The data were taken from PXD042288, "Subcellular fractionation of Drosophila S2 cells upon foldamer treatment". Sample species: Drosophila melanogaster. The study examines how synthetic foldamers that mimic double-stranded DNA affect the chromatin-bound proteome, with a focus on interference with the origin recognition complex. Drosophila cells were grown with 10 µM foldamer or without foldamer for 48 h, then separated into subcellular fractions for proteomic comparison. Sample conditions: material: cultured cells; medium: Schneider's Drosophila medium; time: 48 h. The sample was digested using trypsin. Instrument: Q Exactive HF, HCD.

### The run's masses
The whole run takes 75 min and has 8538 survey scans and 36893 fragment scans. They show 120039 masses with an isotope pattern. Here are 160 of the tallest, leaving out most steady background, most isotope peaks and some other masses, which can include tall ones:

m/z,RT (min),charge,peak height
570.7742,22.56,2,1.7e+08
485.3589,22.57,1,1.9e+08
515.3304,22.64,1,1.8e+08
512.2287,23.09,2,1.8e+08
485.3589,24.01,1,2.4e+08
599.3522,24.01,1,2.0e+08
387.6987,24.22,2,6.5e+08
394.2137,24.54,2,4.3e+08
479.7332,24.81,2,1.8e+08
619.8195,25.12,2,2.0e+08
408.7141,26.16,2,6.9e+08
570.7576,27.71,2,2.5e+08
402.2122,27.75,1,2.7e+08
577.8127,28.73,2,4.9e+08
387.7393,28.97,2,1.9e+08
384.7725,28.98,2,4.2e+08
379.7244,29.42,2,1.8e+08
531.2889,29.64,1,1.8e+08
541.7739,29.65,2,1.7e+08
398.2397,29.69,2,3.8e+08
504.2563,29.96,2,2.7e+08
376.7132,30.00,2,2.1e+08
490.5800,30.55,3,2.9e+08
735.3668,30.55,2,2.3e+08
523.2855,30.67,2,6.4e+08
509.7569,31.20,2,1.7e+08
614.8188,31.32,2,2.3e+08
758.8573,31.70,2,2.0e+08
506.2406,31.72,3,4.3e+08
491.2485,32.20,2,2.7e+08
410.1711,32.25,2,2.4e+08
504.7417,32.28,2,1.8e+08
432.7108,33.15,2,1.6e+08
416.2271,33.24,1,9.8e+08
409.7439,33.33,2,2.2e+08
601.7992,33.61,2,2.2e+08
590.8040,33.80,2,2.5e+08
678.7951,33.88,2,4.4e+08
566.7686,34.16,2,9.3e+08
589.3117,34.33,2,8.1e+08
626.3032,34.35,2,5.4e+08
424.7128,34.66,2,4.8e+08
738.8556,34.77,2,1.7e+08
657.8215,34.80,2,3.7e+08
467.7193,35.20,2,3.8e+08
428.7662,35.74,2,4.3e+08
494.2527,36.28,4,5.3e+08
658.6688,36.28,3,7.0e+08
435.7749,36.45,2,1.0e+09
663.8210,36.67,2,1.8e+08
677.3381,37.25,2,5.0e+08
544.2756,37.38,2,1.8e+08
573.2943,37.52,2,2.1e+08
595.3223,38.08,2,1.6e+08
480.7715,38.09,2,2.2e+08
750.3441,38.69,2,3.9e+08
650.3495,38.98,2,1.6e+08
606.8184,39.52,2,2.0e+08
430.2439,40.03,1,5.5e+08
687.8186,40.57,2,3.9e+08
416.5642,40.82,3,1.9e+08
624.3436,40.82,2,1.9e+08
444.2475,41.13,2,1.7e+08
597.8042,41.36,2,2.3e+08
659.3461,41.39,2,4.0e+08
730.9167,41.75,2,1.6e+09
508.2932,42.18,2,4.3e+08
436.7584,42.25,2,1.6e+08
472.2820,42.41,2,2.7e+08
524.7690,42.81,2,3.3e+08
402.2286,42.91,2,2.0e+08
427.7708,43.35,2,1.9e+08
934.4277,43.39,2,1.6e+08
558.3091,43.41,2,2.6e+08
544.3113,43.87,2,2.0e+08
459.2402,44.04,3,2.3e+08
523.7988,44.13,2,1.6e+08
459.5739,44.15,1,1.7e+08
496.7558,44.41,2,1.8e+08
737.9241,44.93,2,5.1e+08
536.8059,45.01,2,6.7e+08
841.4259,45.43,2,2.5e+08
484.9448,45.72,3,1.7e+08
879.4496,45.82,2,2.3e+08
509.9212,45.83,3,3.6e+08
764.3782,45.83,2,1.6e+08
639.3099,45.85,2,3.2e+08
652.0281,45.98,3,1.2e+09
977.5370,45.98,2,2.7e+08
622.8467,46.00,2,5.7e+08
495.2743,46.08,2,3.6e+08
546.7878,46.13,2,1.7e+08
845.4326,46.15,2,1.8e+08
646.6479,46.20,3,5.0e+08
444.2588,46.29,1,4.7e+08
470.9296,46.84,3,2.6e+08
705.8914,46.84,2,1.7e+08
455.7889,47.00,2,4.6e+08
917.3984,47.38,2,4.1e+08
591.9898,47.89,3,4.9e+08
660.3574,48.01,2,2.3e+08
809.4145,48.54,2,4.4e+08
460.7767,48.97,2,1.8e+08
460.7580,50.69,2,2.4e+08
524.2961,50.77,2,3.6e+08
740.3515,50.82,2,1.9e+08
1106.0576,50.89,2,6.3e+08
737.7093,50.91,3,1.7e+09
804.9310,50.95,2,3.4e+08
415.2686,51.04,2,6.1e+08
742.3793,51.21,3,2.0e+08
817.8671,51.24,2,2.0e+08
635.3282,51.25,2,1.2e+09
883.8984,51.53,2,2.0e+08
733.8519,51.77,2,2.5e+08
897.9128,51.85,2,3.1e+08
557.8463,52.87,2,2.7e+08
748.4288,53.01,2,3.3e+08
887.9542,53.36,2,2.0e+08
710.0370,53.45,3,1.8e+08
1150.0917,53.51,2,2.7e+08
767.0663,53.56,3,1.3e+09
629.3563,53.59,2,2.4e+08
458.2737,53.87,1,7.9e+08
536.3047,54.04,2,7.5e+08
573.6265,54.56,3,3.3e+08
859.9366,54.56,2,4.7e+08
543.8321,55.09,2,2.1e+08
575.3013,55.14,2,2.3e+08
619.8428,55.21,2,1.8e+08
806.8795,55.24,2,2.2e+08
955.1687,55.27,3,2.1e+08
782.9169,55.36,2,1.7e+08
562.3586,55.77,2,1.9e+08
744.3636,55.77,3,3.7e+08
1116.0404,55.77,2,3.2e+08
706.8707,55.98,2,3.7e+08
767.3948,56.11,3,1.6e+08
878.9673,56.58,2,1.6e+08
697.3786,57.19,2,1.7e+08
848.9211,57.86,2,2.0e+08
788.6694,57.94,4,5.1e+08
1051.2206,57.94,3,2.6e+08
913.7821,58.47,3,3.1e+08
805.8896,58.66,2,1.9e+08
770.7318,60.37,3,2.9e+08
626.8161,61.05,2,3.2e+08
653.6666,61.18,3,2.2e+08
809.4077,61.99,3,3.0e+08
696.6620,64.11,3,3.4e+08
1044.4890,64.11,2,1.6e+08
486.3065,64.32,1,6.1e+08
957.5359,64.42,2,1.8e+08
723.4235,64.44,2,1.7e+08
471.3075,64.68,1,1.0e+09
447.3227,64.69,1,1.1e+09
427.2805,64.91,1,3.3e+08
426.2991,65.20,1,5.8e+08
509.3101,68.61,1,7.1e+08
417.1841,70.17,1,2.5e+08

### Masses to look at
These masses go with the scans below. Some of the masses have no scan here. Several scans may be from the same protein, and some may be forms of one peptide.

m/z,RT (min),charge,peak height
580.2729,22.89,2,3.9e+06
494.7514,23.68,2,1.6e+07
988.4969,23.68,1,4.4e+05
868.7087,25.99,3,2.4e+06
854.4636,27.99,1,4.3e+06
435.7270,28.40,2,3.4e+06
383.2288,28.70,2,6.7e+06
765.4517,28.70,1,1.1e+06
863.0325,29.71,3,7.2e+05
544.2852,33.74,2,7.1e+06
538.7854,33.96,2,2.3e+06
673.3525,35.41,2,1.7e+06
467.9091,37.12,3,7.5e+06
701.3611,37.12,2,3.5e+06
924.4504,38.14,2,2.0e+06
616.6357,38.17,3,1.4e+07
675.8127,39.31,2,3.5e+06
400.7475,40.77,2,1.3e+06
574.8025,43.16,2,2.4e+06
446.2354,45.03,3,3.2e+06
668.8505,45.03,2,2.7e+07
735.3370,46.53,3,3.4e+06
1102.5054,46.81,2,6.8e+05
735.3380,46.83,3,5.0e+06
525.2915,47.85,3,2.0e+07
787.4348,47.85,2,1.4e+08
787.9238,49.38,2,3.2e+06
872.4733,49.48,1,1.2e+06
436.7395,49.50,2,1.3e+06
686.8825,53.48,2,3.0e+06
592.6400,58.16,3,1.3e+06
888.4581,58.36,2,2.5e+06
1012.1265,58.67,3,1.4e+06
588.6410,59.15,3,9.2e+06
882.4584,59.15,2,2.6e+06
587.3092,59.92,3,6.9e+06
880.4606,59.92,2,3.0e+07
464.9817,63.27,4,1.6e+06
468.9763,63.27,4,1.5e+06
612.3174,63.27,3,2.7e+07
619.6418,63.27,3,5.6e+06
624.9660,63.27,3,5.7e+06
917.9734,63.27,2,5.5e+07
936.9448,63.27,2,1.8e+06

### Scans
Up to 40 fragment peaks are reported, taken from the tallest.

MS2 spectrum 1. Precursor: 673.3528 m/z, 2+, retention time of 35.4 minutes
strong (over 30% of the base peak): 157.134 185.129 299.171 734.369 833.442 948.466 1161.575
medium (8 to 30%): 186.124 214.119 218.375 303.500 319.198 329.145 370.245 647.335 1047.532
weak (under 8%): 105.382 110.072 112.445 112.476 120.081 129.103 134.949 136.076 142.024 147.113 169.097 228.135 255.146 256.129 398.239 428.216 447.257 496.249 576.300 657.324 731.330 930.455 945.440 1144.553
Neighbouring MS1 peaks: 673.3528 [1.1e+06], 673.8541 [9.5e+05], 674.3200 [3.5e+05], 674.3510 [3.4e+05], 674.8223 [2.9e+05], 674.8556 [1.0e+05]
Candidate sequences:
  AINVDVSAEQTAK	0.99
Protein: RE04643p (CG5290, Q5U160)
Annotation: y1 147.113; y3 319.198; y4 447.257; y5 576.300; y6 647.335; y7 734.369; y8 833.442; y9 948.466; y10 1047.532; y11 1161.575; b2 185.129; b3 299.171; b4 398.239; y1-H2O 129.103; y9-H2O 930.455; y11-NH3 1144.553; a2 157.134; a4 370.245; int. NV-CO 186.124; int. NV 214.119; int. IN 228.135; int. NVD 329.145; int. NVDV 428.216

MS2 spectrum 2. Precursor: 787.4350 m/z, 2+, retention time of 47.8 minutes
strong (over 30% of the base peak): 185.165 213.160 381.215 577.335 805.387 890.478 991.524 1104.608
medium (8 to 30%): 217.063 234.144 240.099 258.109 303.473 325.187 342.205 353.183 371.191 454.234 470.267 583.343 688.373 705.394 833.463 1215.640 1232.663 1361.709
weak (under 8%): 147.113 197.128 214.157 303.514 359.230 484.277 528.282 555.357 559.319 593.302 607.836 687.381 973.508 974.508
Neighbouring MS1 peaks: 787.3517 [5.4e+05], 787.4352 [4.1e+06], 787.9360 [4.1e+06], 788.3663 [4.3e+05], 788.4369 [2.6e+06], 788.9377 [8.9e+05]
Candidate sequences:
  VLEQLTGQQPVFSK	0.99
Protein: Large ribosomal subunit protein uL5 (RpL11, P46222)
Annotation: y1 147.113; y2 234.144; y3 381.215; y5 577.335; y6 705.394; y7 833.463; y8 890.478; y9 991.524; y10 1104.608; y11 1232.663; y12 1361.709; b2 213.160; b3 342.205; b4 470.267; b5 583.343; y5-H2O 559.319; y6-H2O 687.381; y6-NH3 688.373; y9-H2O 973.508; y9-NH3 974.508; y11-NH3 1215.640; y11-H2O²⁺ 607.836; a2 185.165; int. PV 197.128; int. EQ-H2O 240.099; int. EQ 258.109; int. QPV 325.187; int. LEQ-H2O 353.183; int. LEQ 371.191; int. LEQL 484.277

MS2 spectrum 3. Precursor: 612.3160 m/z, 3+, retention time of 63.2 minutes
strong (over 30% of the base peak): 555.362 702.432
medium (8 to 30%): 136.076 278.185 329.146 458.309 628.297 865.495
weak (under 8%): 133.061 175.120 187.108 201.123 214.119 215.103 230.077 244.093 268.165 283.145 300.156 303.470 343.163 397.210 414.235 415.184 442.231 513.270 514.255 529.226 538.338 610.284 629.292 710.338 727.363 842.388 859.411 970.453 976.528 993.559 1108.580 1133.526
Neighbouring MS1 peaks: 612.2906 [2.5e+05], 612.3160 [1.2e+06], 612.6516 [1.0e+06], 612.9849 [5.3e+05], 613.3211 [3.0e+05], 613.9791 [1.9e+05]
Candidate sequences:
  VNDIADVDQYFPGLLR	0.99
Protein: Inorganic pyrophosphatase (Nurf-38, O77460)
Annotation: y1 175.120; y4 458.309; y5 555.362; y5²⁺ 278.185; y6 702.432; y7 865.495; y8 993.559; y9 1108.580; b2 214.119; b3 329.146; b4 442.231; b5 513.270; b6 628.297; b7 727.363; b8 842.388; b9 970.453; y5-NH3 538.338; y8-NH3 976.528; b6-H2O 610.284; b7-NH3 710.338; a4 414.235; int. DV-CO 187.108; int. DV 215.103; int. ND 230.077; int. DQ 244.093; int. PGL 268.165; int. DIA 300.156; int. NDI 343.163; int. DIAD 415.184; imm(Y) 136.076

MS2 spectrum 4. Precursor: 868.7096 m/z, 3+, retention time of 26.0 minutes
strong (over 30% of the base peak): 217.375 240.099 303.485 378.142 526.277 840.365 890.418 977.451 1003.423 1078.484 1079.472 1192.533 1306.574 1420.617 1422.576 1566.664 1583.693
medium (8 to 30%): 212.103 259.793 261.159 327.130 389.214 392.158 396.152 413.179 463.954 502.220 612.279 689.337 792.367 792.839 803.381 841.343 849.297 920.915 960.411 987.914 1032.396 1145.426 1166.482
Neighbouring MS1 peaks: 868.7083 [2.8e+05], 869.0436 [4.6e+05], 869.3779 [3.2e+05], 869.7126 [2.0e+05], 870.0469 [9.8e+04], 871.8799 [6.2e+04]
Candidate sequences:
  QQSSAQNNYYNNNTSSNYHQNK	0.99
Protein: Isoform A of RNA-binding protein squid (sqd, Q08473-2)
Annotation: y2 261.159; y3 389.214; y4 526.277; y5 689.337; y6 803.381; y7 890.418; y8 977.451; y9 1078.484; y10 1192.533; y11 1306.574; y12 1420.617; y13 1583.693; y16²⁺ 987.914; b5 502.220; y8-NH3 960.411; y13-NH3 1566.664; b2-NH3 240.099; b3-NH3 327.130; b4-H2O 413.179; b6-H2O 612.279; b8-H2O 840.365; b8-NH3 841.343; b9-H2O 1003.423; b10-H2O 1166.482; int. NNY 392.158

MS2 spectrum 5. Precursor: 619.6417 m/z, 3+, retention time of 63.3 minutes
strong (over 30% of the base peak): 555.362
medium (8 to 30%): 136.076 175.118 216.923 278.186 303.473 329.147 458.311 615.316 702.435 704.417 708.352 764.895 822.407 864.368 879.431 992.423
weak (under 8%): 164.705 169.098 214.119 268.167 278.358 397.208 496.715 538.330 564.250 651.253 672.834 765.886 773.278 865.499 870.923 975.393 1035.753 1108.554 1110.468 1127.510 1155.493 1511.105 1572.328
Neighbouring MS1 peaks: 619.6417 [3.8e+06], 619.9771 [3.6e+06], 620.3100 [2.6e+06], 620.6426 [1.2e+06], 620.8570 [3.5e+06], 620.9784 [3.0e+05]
Relative to scan 3, the neutral mass is about 21.98 Da heavier. Shared peaks include scan 3's b2, b3, y1, y4, y5, y5²⁺, y6 and y7. Shifted by that mass: scan 3's b8 to 864.368, b9 to 992.423.
Candidate sequences:
  VNDIADVDQYFPGLLR and a sodium ion in place of a proton (+21.982 Da), position not fixed by the fragments	0.90
Protein: Inorganic pyrophosphatase (Nurf-38, O77460)
Annotation: y1 175.118; y4 458.311; y5 555.362; y5²⁺ 278.186; y6 702.435; y7 865.499; y10²⁺ 615.316; y11²⁺ 672.834; y12²⁺ 708.352; y13²⁺ 764.895; y14²⁺ 822.407; y15²⁺ 879.431; b2 214.119; b3 329.147; b8 864.368; b9 992.423; b10 1155.493; y5-NH3 538.330; y15-NH3²⁺ 870.923; b9-NH3 975.393; int. PGL 268.167; imm(Y) 136.076

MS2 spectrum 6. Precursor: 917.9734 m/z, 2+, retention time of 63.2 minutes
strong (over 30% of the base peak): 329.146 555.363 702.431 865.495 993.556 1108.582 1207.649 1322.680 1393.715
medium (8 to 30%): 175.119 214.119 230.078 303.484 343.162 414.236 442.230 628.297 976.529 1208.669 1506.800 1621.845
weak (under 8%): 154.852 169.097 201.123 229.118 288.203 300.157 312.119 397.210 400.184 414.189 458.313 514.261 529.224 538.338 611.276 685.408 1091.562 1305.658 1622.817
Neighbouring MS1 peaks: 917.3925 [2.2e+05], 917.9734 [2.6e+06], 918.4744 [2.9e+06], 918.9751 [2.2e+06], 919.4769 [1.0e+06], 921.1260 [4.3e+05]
Same neutral mass as scan 3, in a different charge state and at about the same time. Shared peaks include scan 3's b6, y1, y4, y5, y6, y7, y8 and y9.
Candidate sequences:
  VNDIADVDQYFPGLLR	0.99
Protein: Inorganic pyrophosphatase (Nurf-38, O77460)
Annotation: y1 175.119; y2 288.203; y4 458.313; y5 555.363; y6 702.431; y7 865.495; y8 993.556; y9 1108.582; y10 1207.649; y11 1322.680; y12 1393.715; y13 1506.800; b2 214.119; b3 329.146; b4 442.230; b6 628.297; y5-NH3 538.338; y6-NH3 685.408; y8-NH3 976.529; y9-NH3 1091.562; y11-NH3 1305.658; b3-NH3 312.119; a4 414.236; int. DI-CO 201.123; int. DI 229.118; int. ND 230.078; int. DIA 300.157; int. NDI 343.162

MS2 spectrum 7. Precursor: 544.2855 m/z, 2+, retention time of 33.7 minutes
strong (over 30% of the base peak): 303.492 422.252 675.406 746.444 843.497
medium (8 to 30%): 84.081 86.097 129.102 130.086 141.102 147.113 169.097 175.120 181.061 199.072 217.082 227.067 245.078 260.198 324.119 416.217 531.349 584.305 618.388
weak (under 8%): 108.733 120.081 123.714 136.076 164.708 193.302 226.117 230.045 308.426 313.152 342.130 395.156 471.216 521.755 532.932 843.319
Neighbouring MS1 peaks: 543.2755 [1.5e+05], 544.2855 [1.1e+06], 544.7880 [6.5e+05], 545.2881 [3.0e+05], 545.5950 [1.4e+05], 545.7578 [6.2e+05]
Candidate sequences:
  EDPAGSSALIK	0.99
Protein: RE04643p (CG5290, Q5U160)
Annotation: y1 147.113; y2 260.198; y5 531.349; y6 618.388; y7 675.406; y8 746.444; y9 843.497; y9²⁺ 422.252; b2 245.078; b3 342.130; y1-H2O 129.102; y1-NH3 130.086; b2-H2O 227.067; b3-H2O 324.119; b4-H2O 395.156; a2 217.082; int. PA-CO 141.102; int. PA 169.097; int. PAG 226.117; int. PAGS 313.152; imm(K-NH3) 84.081; imm(L/I) 86.097

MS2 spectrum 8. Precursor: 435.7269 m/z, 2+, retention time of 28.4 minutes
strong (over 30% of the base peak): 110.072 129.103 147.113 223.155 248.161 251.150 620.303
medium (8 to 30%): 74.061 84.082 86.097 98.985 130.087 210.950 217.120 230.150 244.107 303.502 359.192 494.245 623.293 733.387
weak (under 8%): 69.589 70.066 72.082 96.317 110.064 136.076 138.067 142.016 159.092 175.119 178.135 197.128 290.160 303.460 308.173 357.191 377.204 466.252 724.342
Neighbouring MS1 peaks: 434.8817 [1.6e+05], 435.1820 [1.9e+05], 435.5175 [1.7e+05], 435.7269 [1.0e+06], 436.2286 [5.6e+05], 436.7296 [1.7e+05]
Candidate sequences:
  HLGWETK	0.99
Protein: RE04643p (CG5290, Q5U160)
Annotation: y1 147.113; y2 248.161; y3 377.204; y5 620.303; y6 733.387; b2 251.150; b3 308.173; b4 494.245; b5 623.293; b6 724.342; y1-H2O 129.103; y1-NH3 130.087; y2-H2O 230.150; y3-H2O 359.192; b3-H2O 290.160; a2 223.155; int. GW 244.107; int. LGW 357.191; imm(T) 74.061; imm(K-NH3) 84.082; imm(L/I) 86.097; imm(H) 110.072; imm(W) 159.092

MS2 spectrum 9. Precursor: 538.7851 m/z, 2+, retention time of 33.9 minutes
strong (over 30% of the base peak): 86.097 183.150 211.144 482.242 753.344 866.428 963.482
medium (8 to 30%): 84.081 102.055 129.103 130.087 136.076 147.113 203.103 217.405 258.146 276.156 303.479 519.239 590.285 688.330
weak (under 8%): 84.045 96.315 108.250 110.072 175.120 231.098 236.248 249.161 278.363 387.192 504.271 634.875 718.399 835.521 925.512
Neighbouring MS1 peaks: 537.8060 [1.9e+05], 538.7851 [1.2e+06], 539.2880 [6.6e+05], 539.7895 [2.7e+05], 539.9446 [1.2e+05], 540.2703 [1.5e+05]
Candidate sequences:
  IPLYANEEK	0.99
Protein: Inorganic pyrophosphatase (Nurf-38, O77460)
Annotation: y1 147.113; y2 276.156; y4 519.239; y5 590.285; y6 753.344; y7 866.428; y8 963.482; y8²⁺ 482.242; b2 211.144; y1-H2O 129.103; y1-NH3 130.087; y2-H2O 258.146; y3-H2O 387.192; a2 183.150; int. PLYANE 688.330; imm(E-H2O) 84.045; imm(K-NH3) 84.081; imm(L/I) 86.097; imm(E) 102.055; imm(Y) 136.076

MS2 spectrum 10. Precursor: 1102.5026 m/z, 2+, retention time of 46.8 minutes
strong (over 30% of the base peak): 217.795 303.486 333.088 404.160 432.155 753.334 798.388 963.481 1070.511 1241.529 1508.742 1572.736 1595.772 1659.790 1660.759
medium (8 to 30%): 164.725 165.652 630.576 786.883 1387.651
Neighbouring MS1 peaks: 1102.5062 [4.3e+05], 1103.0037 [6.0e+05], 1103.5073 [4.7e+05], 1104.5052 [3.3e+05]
Candidate sequences:
  C[+58.0055]GNVISPM[+15.9949]HDIPLYANEEK	0.90
Protein: Inorganic pyrophosphatase (Nurf-38, O77460)
Annotation: y6 753.334; y8 963.481; y13 1572.736; y13²⁺ 786.883; y14 1659.790; b3 333.088; b4 432.155; b11 1241.529; y13-CH4SO 1508.742; y14-CH4SO 1595.772; a4 404.160; parent-CH4SO²⁺ 1070.511

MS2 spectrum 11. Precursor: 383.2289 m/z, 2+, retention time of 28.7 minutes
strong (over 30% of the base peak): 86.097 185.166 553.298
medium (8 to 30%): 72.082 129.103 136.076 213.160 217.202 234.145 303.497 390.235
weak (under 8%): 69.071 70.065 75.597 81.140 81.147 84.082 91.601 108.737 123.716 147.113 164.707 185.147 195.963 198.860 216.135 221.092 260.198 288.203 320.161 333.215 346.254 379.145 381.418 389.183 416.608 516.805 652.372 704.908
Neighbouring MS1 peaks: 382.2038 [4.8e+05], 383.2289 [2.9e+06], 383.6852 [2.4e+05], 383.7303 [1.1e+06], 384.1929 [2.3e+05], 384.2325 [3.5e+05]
Candidate sequences:
  IVYGVSK	0.99
Protein: RE04643p (CG5290, Q5U160)
Annotation: y1 147.113; y2 234.145; y3 333.215; y4 390.235; y5 553.298; y6 652.372; b2 213.160; y1-H2O 129.103; y2-H2O 216.135; a2 185.166; int. YG 221.092; int. VYG 320.161; imm(V) 72.082; imm(K-NH3) 84.082; imm(L/I) 86.097; imm(Y) 136.076

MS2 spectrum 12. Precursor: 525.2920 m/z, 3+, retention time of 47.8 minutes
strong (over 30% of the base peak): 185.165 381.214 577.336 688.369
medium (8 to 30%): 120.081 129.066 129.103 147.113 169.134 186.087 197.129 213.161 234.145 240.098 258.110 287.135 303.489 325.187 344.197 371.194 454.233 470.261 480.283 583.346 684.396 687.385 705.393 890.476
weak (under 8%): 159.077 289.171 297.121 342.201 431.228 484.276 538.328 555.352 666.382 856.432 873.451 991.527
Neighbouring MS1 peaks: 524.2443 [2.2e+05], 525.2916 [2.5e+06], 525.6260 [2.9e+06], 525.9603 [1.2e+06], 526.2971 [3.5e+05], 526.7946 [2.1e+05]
The same neutral mass as scan 2, in a different charge state and at about the same time. Recurring here: scan 2's b5, y1, y2, y3, y5, y6, y8 and y9.
Candidate sequences:
  VLEQLTGQQPVFSK	0.99
Protein: Large ribosomal subunit protein uL5 (RpL11, P46222)
Annotation: y1 147.113; y2 234.145; y3 381.214; y4 480.283; y5 577.336; y5²⁺ 289.171; y6 705.393; y8 890.476; y9 991.527; b2 213.161; b3 342.201; b4 470.261; b5 583.346; b6 684.396; y1-H2O 129.103; y6-H2O 687.385; y6-NH3 688.369; y6-H2O²⁺ 344.197; y8-NH3 873.451; b6-H2O 666.382; a2 185.165; a5 555.352; int. TG 159.077; int. PV-CO 169.134; int. GQ 186.087; int. PV 197.129; int. EQ-H2O 240.098; int. EQ 258.110; int. TGQ 287.135; int. QPV 325.187; int. LEQ 371.194; int. PVFS 431.228; int. LEQL 484.276; imm(F) 120.081

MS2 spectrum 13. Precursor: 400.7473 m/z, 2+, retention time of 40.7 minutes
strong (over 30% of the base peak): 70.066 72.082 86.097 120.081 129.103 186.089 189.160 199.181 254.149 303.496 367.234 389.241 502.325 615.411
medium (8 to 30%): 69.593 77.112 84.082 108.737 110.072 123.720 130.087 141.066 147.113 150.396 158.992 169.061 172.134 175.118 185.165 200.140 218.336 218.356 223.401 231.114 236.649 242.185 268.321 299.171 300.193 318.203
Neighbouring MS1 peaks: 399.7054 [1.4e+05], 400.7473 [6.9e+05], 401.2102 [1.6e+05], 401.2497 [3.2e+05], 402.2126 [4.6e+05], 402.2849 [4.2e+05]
Candidate sequences:
  GQLIEIK	0.35
  GQLLELK	0.35
Protein: Centrosomal protein Cep290 (Cep290, Q9W0M1), if the peptide is right
Annotation for the leading candidate: y1 147.113; y3 389.241; y4 502.325; y5 615.411; b2 186.089; b3 299.171; y1-H2O 129.103; y1-NH3 130.087; y2-H2O 242.185; b2-NH3 169.061; imm(K-NH3) 84.082; imm(L/I) 86.097

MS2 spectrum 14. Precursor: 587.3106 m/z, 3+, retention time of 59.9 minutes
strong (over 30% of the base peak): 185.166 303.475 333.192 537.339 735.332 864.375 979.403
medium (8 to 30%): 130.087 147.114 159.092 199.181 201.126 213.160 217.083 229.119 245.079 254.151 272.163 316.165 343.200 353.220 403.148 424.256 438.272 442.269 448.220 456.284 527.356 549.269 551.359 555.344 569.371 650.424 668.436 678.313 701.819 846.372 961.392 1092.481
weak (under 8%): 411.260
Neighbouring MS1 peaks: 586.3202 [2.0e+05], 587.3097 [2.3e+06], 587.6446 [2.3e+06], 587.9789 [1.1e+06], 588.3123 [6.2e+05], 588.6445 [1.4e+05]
Candidate sequences:
  VLGTIALIDEGETDWK	0.95
Protein: Inorganic pyrophosphatase (Nurf-38, O77460)
Annotation: y1 147.114; y2 333.192; y3 448.220; y4 549.269; y5 678.313; y6 735.332; y7 864.375; y8 979.403; y9 1092.481; b2 213.160; b7 668.436; y1-NH3 130.087; y2-NH3 316.165; y7-H2O 846.372; y8-H2O 961.392; b4-H2O 353.220; b6-H2O 537.339; b7-H2O 650.424; a2 185.166; int. ID-CO 201.126; int. TD 217.083; int. ID 229.119; int. DE 245.079; int. LGT-H2O 254.151; int. LGT 272.163; int. GTIA 343.200; int. GETD 403.148; imm(W) 159.092

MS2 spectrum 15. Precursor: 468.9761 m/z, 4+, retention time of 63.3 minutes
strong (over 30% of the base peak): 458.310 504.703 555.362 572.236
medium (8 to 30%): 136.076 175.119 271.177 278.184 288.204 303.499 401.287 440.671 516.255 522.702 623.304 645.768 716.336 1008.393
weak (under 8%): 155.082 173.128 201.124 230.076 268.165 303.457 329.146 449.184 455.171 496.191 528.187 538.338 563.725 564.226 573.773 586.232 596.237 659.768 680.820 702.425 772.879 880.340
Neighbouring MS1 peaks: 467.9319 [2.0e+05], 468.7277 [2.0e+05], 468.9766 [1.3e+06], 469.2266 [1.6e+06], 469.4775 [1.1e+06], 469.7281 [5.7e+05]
Against scan 6, this peptide measures about 37.94 Da heavier. Shared peaks include scan 6's b3, y1, y2, y4, y5 and y6.
Candidate sequences:
  VNDIADVDQYFPGLLR plus a calcium ion in place of two protons (+37.947 Da), site not determined	0.90
Protein: Inorganic pyrophosphatase (Nurf-38, O77460)
Annotation: y1 175.119; y2 288.204; y3 401.287; y4 458.310; y5 555.362; y5²⁺ 278.184; y6 702.425; y9²⁺ 573.773; y10²⁺ 623.304; y11²⁺ 680.820; y12²⁺ 716.336; y13²⁺ 772.879; b3 329.146; b8 880.340; b9 1008.393; y2-NH3 271.177; y5-NH3 538.338; int. PG 155.082; int. ND 230.076; int. PGL 268.165; imm(Y) 136.076

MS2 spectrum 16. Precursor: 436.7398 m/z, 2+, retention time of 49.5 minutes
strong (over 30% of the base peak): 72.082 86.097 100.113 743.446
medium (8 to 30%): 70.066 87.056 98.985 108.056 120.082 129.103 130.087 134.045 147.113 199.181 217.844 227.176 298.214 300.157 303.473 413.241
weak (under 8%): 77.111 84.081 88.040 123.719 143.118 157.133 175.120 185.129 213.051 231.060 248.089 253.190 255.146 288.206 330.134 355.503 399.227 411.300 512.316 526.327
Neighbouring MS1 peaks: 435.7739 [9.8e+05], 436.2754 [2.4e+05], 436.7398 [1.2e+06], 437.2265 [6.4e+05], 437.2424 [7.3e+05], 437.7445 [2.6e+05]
Candidate sequences:
  IIAIDVND	0.99
Protein: Inorganic pyrophosphatase (Nurf-38, O77460)
Annotation: y1 134.045; y2 248.089; b2 227.176; b3 298.214; b4 411.300; b5 526.327; y2-NH3 231.060; y3-NH3 330.134; a2 199.181; int. AID 300.157; int. AIDV 399.227; int. IAID 413.241; imm(V) 72.082; imm(L/I) 86.097; imm(N) 87.056; imm(D) 88.040

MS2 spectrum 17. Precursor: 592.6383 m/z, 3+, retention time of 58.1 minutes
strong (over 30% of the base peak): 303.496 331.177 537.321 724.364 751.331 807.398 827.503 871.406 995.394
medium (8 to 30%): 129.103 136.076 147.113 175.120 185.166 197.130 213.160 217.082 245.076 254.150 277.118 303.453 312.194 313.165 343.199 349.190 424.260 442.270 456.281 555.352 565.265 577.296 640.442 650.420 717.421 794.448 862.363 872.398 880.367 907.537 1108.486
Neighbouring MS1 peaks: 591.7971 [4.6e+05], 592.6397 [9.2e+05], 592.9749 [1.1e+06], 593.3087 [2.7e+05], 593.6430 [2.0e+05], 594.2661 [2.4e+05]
Relative to scan 14, this peptide measures about 15.98 Da heavier. Recurring here: scan 14's b2 and y1. Moved by the same mass: scan 14's y4 to 565.265, y6 to 751.331, y7 to 880.367, y8 to 995.394, y9 to 1108.486.
Candidate sequences:
  VLGTIALIDEGETDW[Oxidation]K	0.90
Protein: Inorganic pyrophosphatase (Nurf-38, O77460)
Annotation: y1 147.113; y2 349.190; y4 565.265; y6 751.331; y7 880.367; y8 995.394; y9 1108.486; b2 213.160; b6 555.352; y1-H2O 129.103; y2-H2O 331.177; y7-H2O 862.363; b7-H2O 650.420; a2 185.166; int. GTIA 343.199

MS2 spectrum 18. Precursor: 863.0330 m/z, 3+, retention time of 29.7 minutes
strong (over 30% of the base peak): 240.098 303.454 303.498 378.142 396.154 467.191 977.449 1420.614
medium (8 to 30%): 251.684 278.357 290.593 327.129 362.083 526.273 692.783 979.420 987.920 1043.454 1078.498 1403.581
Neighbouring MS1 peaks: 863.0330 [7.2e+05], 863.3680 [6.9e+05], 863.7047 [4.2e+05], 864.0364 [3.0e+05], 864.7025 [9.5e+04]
Against scan 4, this peptide measures about 17.03 Da lighter. Recurring here: scan 4's y4, y8, y9, y12 and y16²⁺.
Candidate sequences:
  [Gln->pyro-Glu]-QQSSAQNNYYNNNTSSNYHQNK	0.90
Protein: Isoform A of RNA-binding protein squid (sqd, Q08473-2)
Annotation: y4 526.273; y8 977.449; y9 1078.498; y12 1420.614; y16²⁺ 987.920; b2 240.098; b3 327.129; y12-NH3 1403.581; y16-NH3²⁺ 979.420; y17-NH3²⁺ 1043.454; b4-H2O 396.154; b5-H2O 467.191

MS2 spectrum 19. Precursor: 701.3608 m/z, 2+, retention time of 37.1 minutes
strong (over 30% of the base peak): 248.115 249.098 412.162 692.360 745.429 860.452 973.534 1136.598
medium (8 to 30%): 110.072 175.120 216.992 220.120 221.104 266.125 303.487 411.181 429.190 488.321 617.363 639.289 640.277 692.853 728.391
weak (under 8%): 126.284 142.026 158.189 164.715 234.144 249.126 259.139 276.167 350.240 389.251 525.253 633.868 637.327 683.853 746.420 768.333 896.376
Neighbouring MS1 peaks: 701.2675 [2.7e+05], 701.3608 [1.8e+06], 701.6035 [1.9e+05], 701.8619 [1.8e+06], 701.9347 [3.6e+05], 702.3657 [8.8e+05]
Candidate sequences:
  QHYLDQEVLTR	0.99
Protein: RE04643p (CG5290, Q5U160)
Annotation: y1 175.120; y2 276.167; y3 389.251; y4 488.321; y5 617.363; y6 745.429; y7 860.452; y8 973.534; y9 1136.598; y10²⁺ 637.327; b2 266.125; b3 429.190; y2-NH3 259.139; y6-NH3 728.391; b2-H2O 248.115; b2-NH3 249.098; b3-H2O 411.181; b3-NH3 412.162; b5-H2O 639.289; b5-NH3 640.277; b6-NH3 768.333; parent-H2O²⁺ 692.360; parent-NH3²⁺ 692.853; imm(H) 110.072

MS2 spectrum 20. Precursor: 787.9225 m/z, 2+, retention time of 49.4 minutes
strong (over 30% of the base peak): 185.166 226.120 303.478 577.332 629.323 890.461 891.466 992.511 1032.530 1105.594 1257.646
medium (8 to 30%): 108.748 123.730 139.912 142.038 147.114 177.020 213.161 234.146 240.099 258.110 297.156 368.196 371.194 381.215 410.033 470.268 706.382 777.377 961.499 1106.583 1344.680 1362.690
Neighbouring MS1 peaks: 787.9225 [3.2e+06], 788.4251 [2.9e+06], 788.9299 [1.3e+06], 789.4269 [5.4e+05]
Against scan 2, this peptide measures about 0.98 Da heavier. Shared peaks include that scan's b2, b4, y1, y2, y3 and y5. Shifted by that mass: scan 2's y6 to 706.382, y8 to 891.466, y9 to 992.511, y10 to 1105.594, y12 to 1362.690.
Candidate sequences:
  VLEQLTGQQ[Deamidated]PVFSK	0.95
Protein: Large ribosomal subunit protein uL5 (RpL11, P46222)
Annotation: y1 147.114; y2 234.146; y3 381.215; y5 577.332; y6 706.382; y8 891.466; y9 992.511; y10 1105.594; y12 1362.690; b2 213.161; b4 470.268; y12-H2O 1344.680; a2 185.166; int. EQ-H2O 240.099; int. EQ 258.110; int. LEQ 371.194

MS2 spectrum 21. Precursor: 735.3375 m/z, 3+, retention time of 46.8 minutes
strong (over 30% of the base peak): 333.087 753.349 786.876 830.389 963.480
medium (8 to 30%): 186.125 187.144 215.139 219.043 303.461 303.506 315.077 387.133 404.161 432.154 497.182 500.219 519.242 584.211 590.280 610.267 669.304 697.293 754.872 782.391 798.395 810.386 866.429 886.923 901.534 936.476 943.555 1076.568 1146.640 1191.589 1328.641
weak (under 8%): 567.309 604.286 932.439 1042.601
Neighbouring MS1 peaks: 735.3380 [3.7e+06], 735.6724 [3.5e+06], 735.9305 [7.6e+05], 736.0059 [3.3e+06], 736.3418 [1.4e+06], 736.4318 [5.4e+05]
Same neutral mass as scan 10, at another charge and at about the same time. Shared peaks include that scan's b3, b4, y6, y8 and y13²⁺.
Candidate sequences:
  C[+58.0055]GNVISPM[+15.9949]HDIPLYANEEK	0.90
Protein: Inorganic pyrophosphatase (Nurf-38, O77460)
Annotation: y4 519.242; y5 590.280; y6 753.349; y7 866.429; y8 963.480; y9 1076.568; y10 1191.589; y11 1328.641; y13²⁺ 786.876; y14²⁺ 830.389; y15²⁺ 886.923; y16²⁺ 936.476; b2 219.043; b3 333.087; b4 432.154; y13-CH4SO²⁺ 754.872; y14-CH4SO²⁺ 798.395; b3-H2O 315.077; a4 404.161; int. PM[+15.9949]HD 497.182; int. PM[+15.9949]HDI 610.267

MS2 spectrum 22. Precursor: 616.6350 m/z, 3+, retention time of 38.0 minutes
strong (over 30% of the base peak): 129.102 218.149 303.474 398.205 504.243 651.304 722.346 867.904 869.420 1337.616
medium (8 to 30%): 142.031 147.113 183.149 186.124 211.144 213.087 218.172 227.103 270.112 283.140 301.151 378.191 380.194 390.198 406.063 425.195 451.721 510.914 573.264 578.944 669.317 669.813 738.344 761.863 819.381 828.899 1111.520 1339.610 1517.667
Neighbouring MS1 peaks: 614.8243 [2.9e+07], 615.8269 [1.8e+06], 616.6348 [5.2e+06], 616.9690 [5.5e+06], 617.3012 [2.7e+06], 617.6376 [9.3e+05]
Candidate sequences:
  IPDGKPENQFAFNGDAK	0.99
Protein: Inorganic pyrophosphatase (Nurf-38, O77460)
Annotation: y1 147.113; y2 218.149; y4 390.198; y5 504.243; y6 651.304; y7 722.346; y8 869.420; y10 1111.520; y12 1337.616; y12²⁺ 669.317; y14²⁺ 761.863; y15²⁺ 819.381; y16²⁺ 867.904; y16³⁺ 578.944; b2 211.144; y1-H2O 129.102; a2 183.149; int. GK 186.124; int. PD 213.087; int. PE 227.103; int. DGK 301.151; int. PDGK 398.205; y12²⁺ M+1 669.813

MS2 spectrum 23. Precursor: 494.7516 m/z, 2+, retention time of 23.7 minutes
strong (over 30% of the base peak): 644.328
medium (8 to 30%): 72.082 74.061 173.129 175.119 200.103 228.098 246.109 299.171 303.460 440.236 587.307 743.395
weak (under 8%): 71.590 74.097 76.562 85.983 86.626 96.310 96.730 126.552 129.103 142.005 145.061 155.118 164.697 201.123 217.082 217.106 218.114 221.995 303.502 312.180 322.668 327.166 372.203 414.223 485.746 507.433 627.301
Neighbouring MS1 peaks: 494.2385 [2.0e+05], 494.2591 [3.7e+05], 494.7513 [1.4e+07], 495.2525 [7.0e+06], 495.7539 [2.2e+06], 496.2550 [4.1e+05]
Candidate sequences:
  SGTVGFQHR	0.99
Protein: Large ribosomal subunit protein uL5 (RpL11, P46222)
Annotation: y1 175.119; y2 312.180; y3 440.236; y4 587.307; y5 644.328; y5²⁺ 322.668; y6 743.395; y6²⁺ 372.203; b2 145.061; b3 246.109; y5-NH3 627.301; b3-H2O 228.098; b4-H2O 327.166; a3 218.114; parent-H2O²⁺ 485.746; int. TV-CO 173.129; int. TV 201.123; imm(V) 72.082; imm(T) 74.061

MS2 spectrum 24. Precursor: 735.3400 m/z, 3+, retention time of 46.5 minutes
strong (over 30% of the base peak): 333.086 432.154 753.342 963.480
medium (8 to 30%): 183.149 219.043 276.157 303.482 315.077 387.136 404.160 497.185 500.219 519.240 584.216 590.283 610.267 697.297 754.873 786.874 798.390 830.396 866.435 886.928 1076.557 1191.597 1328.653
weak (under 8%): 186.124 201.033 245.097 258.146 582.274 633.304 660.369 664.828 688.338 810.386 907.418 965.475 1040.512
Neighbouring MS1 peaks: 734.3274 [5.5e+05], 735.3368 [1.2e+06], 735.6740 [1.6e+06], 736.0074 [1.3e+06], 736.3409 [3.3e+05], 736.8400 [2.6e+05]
Same precursor as scan 21 and at about the same time. The peaks in common include scan 21's y7, y8, y9, y10, y11, y13²⁺, y14²⁺ and y15²⁺.
Candidate sequences:
  C[+58.0055]GNVISPM[+15.9949]HDIPLYANEEK	0.90
Protein: Inorganic pyrophosphatase (Nurf-38, O77460)
Annotation: y2 276.157; y4 519.240; y5 590.283; y6 753.342; y7 866.435; y8 963.480; y9 1076.557; y10 1191.597; y11 1328.653; y11²⁺ 664.828; y13²⁺ 786.874; y14²⁺ 830.396; y15²⁺ 886.928; b2 219.043; b3 333.086; b4 432.154; y2-H2O 258.146; y13-CH4SO²⁺ 754.873; y14-CH4SO²⁺ 798.390; b2-H2O 201.033; b3-H2O 315.077; a4 404.160; int. PM[+15.9949] 245.097; int. PM[+15.9949]HD 497.185; int. PM[+15.9949]HDI 610.267

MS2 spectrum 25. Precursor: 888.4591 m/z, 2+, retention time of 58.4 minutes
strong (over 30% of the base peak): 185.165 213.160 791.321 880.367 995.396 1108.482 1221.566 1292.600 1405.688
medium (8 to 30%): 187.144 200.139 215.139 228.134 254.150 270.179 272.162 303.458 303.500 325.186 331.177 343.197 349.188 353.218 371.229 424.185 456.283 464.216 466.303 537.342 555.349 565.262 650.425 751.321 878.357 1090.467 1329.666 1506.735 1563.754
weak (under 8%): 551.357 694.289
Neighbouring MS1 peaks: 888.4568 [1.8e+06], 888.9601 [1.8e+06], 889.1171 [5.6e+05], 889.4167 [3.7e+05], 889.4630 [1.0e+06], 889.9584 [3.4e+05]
Same neutral mass as scan 17, at another charge and at about the same time. The peaks in common include scan 17's b2, b6, y2, y4, y6, y7, y8 and y9.
Candidate sequences:
  VLGTIALIDEGETDW[Oxidation]K	0.75
Protein: Inorganic pyrophosphatase (Nurf-38, O77460), if the peptide is right
Annotation: y2 349.188; y3 464.216; y4 565.262; y6 751.321; y7 880.367; y8 995.396; y9 1108.482; y10 1221.566; y11 1292.600; y12 1405.688; y13 1506.735; y14 1563.754; b2 213.160; b3 270.179; b4 371.229; b6 555.349; y2-H2O 331.177; y9-H2O 1090.467; b4-H2O 353.218; b5-H2O 466.303; b6-H2O 537.342; b7-H2O 650.425; a2 185.165; int. TI-CO 187.144; int. TI 215.139; int. LGT-H2O 254.150; int. LGT 272.162; int. GTIA 343.197

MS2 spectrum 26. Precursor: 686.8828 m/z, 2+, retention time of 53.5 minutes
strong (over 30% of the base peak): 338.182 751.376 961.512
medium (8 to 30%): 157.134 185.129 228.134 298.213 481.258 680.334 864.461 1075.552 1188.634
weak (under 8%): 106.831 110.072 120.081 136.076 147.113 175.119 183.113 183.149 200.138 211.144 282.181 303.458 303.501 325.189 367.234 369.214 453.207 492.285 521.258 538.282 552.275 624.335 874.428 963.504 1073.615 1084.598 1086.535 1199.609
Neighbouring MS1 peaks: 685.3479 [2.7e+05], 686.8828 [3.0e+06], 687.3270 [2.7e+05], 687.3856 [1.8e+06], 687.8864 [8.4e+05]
Candidate sequences:
  IALNFDLVQSPR	0.45
  ILANFDLVQSPR	0.25
Annotation for the leading candidate: y1 175.119; y8 961.512; y8²⁺ 481.258; y9 1075.552; y9²⁺ 538.282; y10 1188.634; b2 185.129; b3 298.213; a2 157.134; int. LN-CO 200.138; int. LN 228.134; imm(F) 120.081

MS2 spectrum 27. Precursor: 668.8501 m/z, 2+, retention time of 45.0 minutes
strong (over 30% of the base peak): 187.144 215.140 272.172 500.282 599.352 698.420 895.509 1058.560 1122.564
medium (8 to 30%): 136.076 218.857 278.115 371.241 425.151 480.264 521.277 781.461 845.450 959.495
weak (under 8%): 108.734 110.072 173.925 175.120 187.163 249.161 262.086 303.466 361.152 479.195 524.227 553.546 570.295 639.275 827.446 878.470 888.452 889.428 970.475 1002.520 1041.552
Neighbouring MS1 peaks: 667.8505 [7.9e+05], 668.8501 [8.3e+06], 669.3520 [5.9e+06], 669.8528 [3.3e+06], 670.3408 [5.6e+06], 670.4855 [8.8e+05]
Candidate sequences:
  TIYNM[Oxidation]VVEVPR	0.99
Protein: Inorganic pyrophosphatase (Nurf-38, O77460)
Annotation: y1 175.120; y2 272.172; y3 371.241; y4 500.282; y5 599.352; y6 698.420; y7 845.450; y8 959.495; y9 1122.564; b2 215.140; b5 639.275; y7-CH4SO 781.461; y7-H2O 827.446; y9-CH4SO 1058.560; a2 187.144; int. NM[Oxidation] 262.086; int. YN 278.115; int. NM[Oxidation]V 361.152; int. YNM[Oxidation] 425.151; imm(Y) 136.076

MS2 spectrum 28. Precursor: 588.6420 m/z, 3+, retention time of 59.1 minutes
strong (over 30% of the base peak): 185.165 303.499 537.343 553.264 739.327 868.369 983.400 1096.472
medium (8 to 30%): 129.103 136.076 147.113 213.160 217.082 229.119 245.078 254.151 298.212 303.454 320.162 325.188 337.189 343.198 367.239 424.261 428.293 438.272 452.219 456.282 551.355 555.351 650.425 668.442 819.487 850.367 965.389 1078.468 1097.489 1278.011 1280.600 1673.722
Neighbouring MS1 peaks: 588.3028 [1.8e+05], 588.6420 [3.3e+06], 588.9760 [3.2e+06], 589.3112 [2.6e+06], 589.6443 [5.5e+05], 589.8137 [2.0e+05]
Against scan 14, the neutral mass is about 3.99 Da heavier. Recurring here: scan 14's b2, b7 and y1. Shifted by that mass: that scan's y2 to 337.189, y3 to 452.219, y4 to 553.264, y6 to 739.327, y7 to 868.369.
Candidate sequences:
  VLGTIALIDEGETDW[Trp->Kynurenin]K	0.90
Protein: Inorganic pyrophosphatase (Nurf-38, O77460)
Annotation: y1 147.113; y2 337.189; y3 452.219; y4 553.264; y6 739.327; y7 868.369; y8 983.400; y9 1096.472; y11 1280.600; b2 213.160; b6 555.351; b7 668.442; y1-H2O 129.103; y2-NH3 320.162; y7-H2O 850.367; y8-H2O 965.389; y9-H2O 1078.468; b6-H2O 537.343; b7-H2O 650.425; a2 185.165; int. TD 217.082; int. ID 229.119; int. DE 245.078; int. IAL 298.212; int. GTIA 343.198

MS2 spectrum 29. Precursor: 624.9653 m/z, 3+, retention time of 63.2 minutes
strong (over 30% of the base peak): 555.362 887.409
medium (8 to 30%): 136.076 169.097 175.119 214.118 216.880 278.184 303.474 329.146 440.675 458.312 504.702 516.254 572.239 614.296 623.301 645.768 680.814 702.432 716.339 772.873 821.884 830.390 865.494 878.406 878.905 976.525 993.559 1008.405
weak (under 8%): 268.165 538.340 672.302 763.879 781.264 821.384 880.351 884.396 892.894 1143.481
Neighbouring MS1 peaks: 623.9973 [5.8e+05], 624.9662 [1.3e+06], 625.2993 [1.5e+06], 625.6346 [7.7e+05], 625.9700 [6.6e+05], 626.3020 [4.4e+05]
The same neutral mass as scan 15, in a different charge state and at about the same time. A modification may sit on another residue here, which would move the fragments between the two sites. The peaks in common include scan 15's y1, y4, y5, y5²⁺, y6, y11²⁺, y12²⁺ and y13²⁺.
Candidate sequences:
  VNDIADVDQYFPGLLR and a calcium ion in place of two protons (+37.947 Da), position not fixed by the fragments	0.90
Protein: Inorganic pyrophosphatase (Nurf-38, O77460)
Annotation: y1 175.119; y4 458.312; y5 555.362; y5²⁺ 278.184; y6 702.432; y7 865.494; y8 993.559; y11²⁺ 680.814; y12²⁺ 716.339; y13²⁺ 772.873; y14²⁺ 830.390; y15²⁺ 887.409; b2 214.118; b3 329.146; b8 880.351; b9 1008.405; y5-NH3 538.340; y8-NH3 976.525; y11-NH3²⁺ 672.302; y13-H2O²⁺ 763.879; y14-H2O²⁺ 821.384; y14-NH3²⁺ 821.884; y15-H2O²⁺ 878.406; y15-NH3²⁺ 878.905; int. PGL 268.165; imm(Y) 136.076

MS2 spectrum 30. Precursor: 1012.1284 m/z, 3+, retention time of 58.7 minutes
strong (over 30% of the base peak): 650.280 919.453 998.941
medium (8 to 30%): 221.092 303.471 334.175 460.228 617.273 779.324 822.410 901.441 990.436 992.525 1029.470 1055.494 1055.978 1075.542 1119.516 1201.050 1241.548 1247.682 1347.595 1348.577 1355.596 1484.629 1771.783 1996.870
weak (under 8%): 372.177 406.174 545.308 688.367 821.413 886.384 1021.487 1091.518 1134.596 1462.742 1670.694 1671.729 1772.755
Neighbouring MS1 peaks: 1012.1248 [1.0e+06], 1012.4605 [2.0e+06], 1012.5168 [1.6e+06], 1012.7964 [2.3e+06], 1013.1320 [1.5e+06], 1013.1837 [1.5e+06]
Candidate sequences:
  GYIWNYGALPQTWENPDHIEPSTGC[+58.0055]K	0.90
Protein: Inorganic pyrophosphatase (Nurf-38, O77460)
Annotation: y6 650.280; y7 779.324; y9 1029.470; y11 1241.548; y12 1355.596; y13 1484.629; y14 1670.694; y15 1771.783; y15²⁺ 886.384; y17 1996.870; y17²⁺ 998.941; y18²⁺ 1055.494; y20²⁺ 1119.516; y21²⁺ 1201.050; b2 221.092; b3 334.175; y17-NH3²⁺ 990.436; b5-NH3 617.273; b9-NH3 1021.487; int. NYGA 406.174

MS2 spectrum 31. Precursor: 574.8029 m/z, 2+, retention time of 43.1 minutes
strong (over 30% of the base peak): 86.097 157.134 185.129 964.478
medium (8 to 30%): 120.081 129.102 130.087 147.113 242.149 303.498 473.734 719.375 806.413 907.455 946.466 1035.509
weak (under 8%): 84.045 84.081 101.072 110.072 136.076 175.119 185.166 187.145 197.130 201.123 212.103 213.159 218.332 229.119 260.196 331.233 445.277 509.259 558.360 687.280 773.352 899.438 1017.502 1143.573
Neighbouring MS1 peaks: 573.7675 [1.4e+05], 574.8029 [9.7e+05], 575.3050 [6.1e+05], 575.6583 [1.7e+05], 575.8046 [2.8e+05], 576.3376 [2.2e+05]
Candidate sequences:
  LAGTSC[+58.0055]LNALK	0.90
Protein: RE04643p (CG5290, Q5U160)
Annotation: y1 147.113; y2 260.196; y3 331.233; y4 445.277; y5 558.360; y6 719.375; y7 806.413; y8 907.455; y9 964.478; y10 1035.509; b2 185.129; b3 242.149; y1-H2O 129.102; y1-NH3 130.087; y9-H2O 946.466; y9-H2O²⁺ 473.734; y10-H2O 1017.502; y10-H2O²⁺ 509.259; a2 157.134; imm(K-NH3) 84.081; imm(L/I) 86.097

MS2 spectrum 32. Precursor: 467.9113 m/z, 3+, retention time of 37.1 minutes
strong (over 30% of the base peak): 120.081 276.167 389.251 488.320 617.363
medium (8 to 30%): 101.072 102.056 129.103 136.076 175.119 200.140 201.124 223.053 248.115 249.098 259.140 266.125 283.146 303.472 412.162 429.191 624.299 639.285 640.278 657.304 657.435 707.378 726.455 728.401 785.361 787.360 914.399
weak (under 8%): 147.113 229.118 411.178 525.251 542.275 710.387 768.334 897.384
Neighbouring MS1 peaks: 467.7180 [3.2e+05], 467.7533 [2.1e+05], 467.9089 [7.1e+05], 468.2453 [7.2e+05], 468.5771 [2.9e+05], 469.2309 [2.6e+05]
The same neutral mass as scan 19, at another charge and at about the same time. Recurring here: scan 19's b2, b3, y1, y2, y3, y4 and y5.
Candidate sequences:
  QHYLDQEVLTR	0.99
Protein: RE04643p (CG5290, Q5U160)
Annotation: y1 175.119; y2 276.167; y3 389.251; y4 488.320; y5 617.363; b2 266.125; b3 429.191; b4 542.275; b5 657.304; b6 785.361; b7 914.399; y2-NH3 259.140; y6-NH3 728.401; b2-H2O 248.115; b2-NH3 249.098; b3-H2O 411.178; b3-NH3 412.162; b4-NH3 525.251; b5-H2O 639.285; b5-NH3 640.278; b6-NH3 768.334; b7-NH3 897.384; a1 101.072; int. LD-CO 201.124; int. LD 229.118; imm(E) 102.056; imm(Y) 136.076

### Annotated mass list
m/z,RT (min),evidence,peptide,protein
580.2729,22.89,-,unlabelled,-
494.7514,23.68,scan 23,SGTVGFQHR,RpL11
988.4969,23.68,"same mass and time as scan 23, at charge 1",SGTVGFQHR,RpL11
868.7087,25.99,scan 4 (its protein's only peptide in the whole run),QQSSAQNNYYNNNTSSNYHQNK,sqd (rests on one peptide)
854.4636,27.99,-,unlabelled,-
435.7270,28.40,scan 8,HLGWETK,RE04643p (Q5U160)
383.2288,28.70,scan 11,IVYGVSK,RE04643p (Q5U160)
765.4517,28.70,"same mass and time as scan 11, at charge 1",IVYGVSK,RE04643p (Q5U160)
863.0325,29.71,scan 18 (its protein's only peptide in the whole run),[Gln->pyro-Glu]-QQSSAQNNYYNNNTSSNYHQNK,sqd (rests on one peptide)
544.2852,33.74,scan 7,EDPAGSSALIK,RE04643p (Q5U160)
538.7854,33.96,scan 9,IPLYANEEK,Nurf-38
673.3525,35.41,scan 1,AINVDVSAEQTAK,RE04643p (Q5U160)
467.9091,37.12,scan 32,QHYLDQEVLTR,RE04643p (Q5U160)
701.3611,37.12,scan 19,QHYLDQEVLTR,RE04643p (Q5U160)
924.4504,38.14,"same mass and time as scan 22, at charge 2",IPDGKPENQFAFNGDAK,Nurf-38
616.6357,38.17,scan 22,IPDGKPENQFAFNGDAK,Nurf-38
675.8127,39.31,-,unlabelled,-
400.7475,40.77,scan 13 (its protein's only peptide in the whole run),GQLIEIK (only a guess),"Cep290, if the peptide is right (rests on one peptide)"
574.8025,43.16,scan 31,LAGTSC[+58.0055]LNALK,RE04643p (Q5U160)
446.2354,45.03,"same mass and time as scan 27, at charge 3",TIYNM[Oxidation]VVEVPR,Nurf-38
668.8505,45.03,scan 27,TIYNM[Oxidation]VVEVPR,Nurf-38
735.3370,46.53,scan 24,C[+58.0055]GNVISPM[+15.9949]HDIPLYANEEK,Nurf-38
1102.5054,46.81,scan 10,C[+58.0055]GNVISPM[+15.9949]HDIPLYANEEK,Nurf-38
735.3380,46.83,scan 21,C[+58.0055]GNVISPM[+15.9949]HDIPLYANEEK,Nurf-38
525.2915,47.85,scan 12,VLEQLTGQQPVFSK,RpL11
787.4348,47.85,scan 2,VLEQLTGQQPVFSK,RpL11
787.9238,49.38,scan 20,VLEQLTGQQ[Deamidated]PVFSK,RpL11
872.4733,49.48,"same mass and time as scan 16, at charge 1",IIAIDVND,Nurf-38
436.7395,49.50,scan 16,IIAIDVND,Nurf-38
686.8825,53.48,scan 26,IALNFDLVQSPR (only a guess),-
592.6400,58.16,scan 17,VLGTIALIDEGETDW[Oxidation]K,Nurf-38
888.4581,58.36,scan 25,VLGTIALIDEGETDW[Oxidation]K (uncertain),"Nurf-38, if the peptide is right"
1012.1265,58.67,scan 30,GYIWNYGALPQTWENPDHIEPSTGC[+58.0055]K,Nurf-38
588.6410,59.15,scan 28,VLGTIALIDEGETDW[Trp->Kynurenin]K,Nurf-38
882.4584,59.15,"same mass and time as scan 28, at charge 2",VLGTIALIDEGETDW[Trp->Kynurenin]K,Nurf-38
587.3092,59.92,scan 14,VLGTIALIDEGETDWK,Nurf-38
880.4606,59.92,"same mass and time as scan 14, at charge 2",VLGTIALIDEGETDWK,Nurf-38
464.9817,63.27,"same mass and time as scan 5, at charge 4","VNDIADVDQYFPGLLR, carrying a sodium ion in place of a proton (+21.982 Da) at an undetermined site",Nurf-38
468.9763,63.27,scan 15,VNDIADVDQYFPGLLR + a calcium ion in place of two protons (+37.947 Da) (site open),Nurf-38
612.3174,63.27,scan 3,VNDIADVDQYFPGLLR,Nurf-38
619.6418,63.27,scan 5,VNDIADVDQYFPGLLR + a sodium ion in place of a proton (+21.982 Da) (site open),Nurf-38
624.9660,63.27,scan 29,"VNDIADVDQYFPGLLR, carrying a calcium ion in place of two protons (+37.947 Da) at an undetermined site",Nurf-38
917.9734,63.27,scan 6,VNDIADVDQYFPGLLR,Nurf-38
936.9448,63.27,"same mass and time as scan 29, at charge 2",VNDIADVDQYFPGLLR with a calcium ion in place of two protons (+37.947 Da) (unlocalised),Nurf-38

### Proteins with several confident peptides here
- Scans 1, 7, 8, 11, 19, 31 and 32: 6 peptides of RE04643p (CG5290, Q5U160). These scans cover residues 625-653, 701-707, 750-760 and 762-774 of its 798 residues.
- Scans 2, 12, 20 and 23: 2 peptides of Large ribosomal subunit protein uL5 (RpL11, P46222). These scans cover residues 44-57 and 153-161 of its 184 residues.
- Scans 3, 5, 6, 9, 10, 14, 15, 16, 17, 21, 22, 24, 27, 28, 29 and 30: 8 peptides of Inorganic pyrophosphatase (Nurf-38, O77460). These scans cover residues 73-102, 139-164, 190-213, 219-234 and 245-261 of its 338 residues. Scan 25 may belong here too.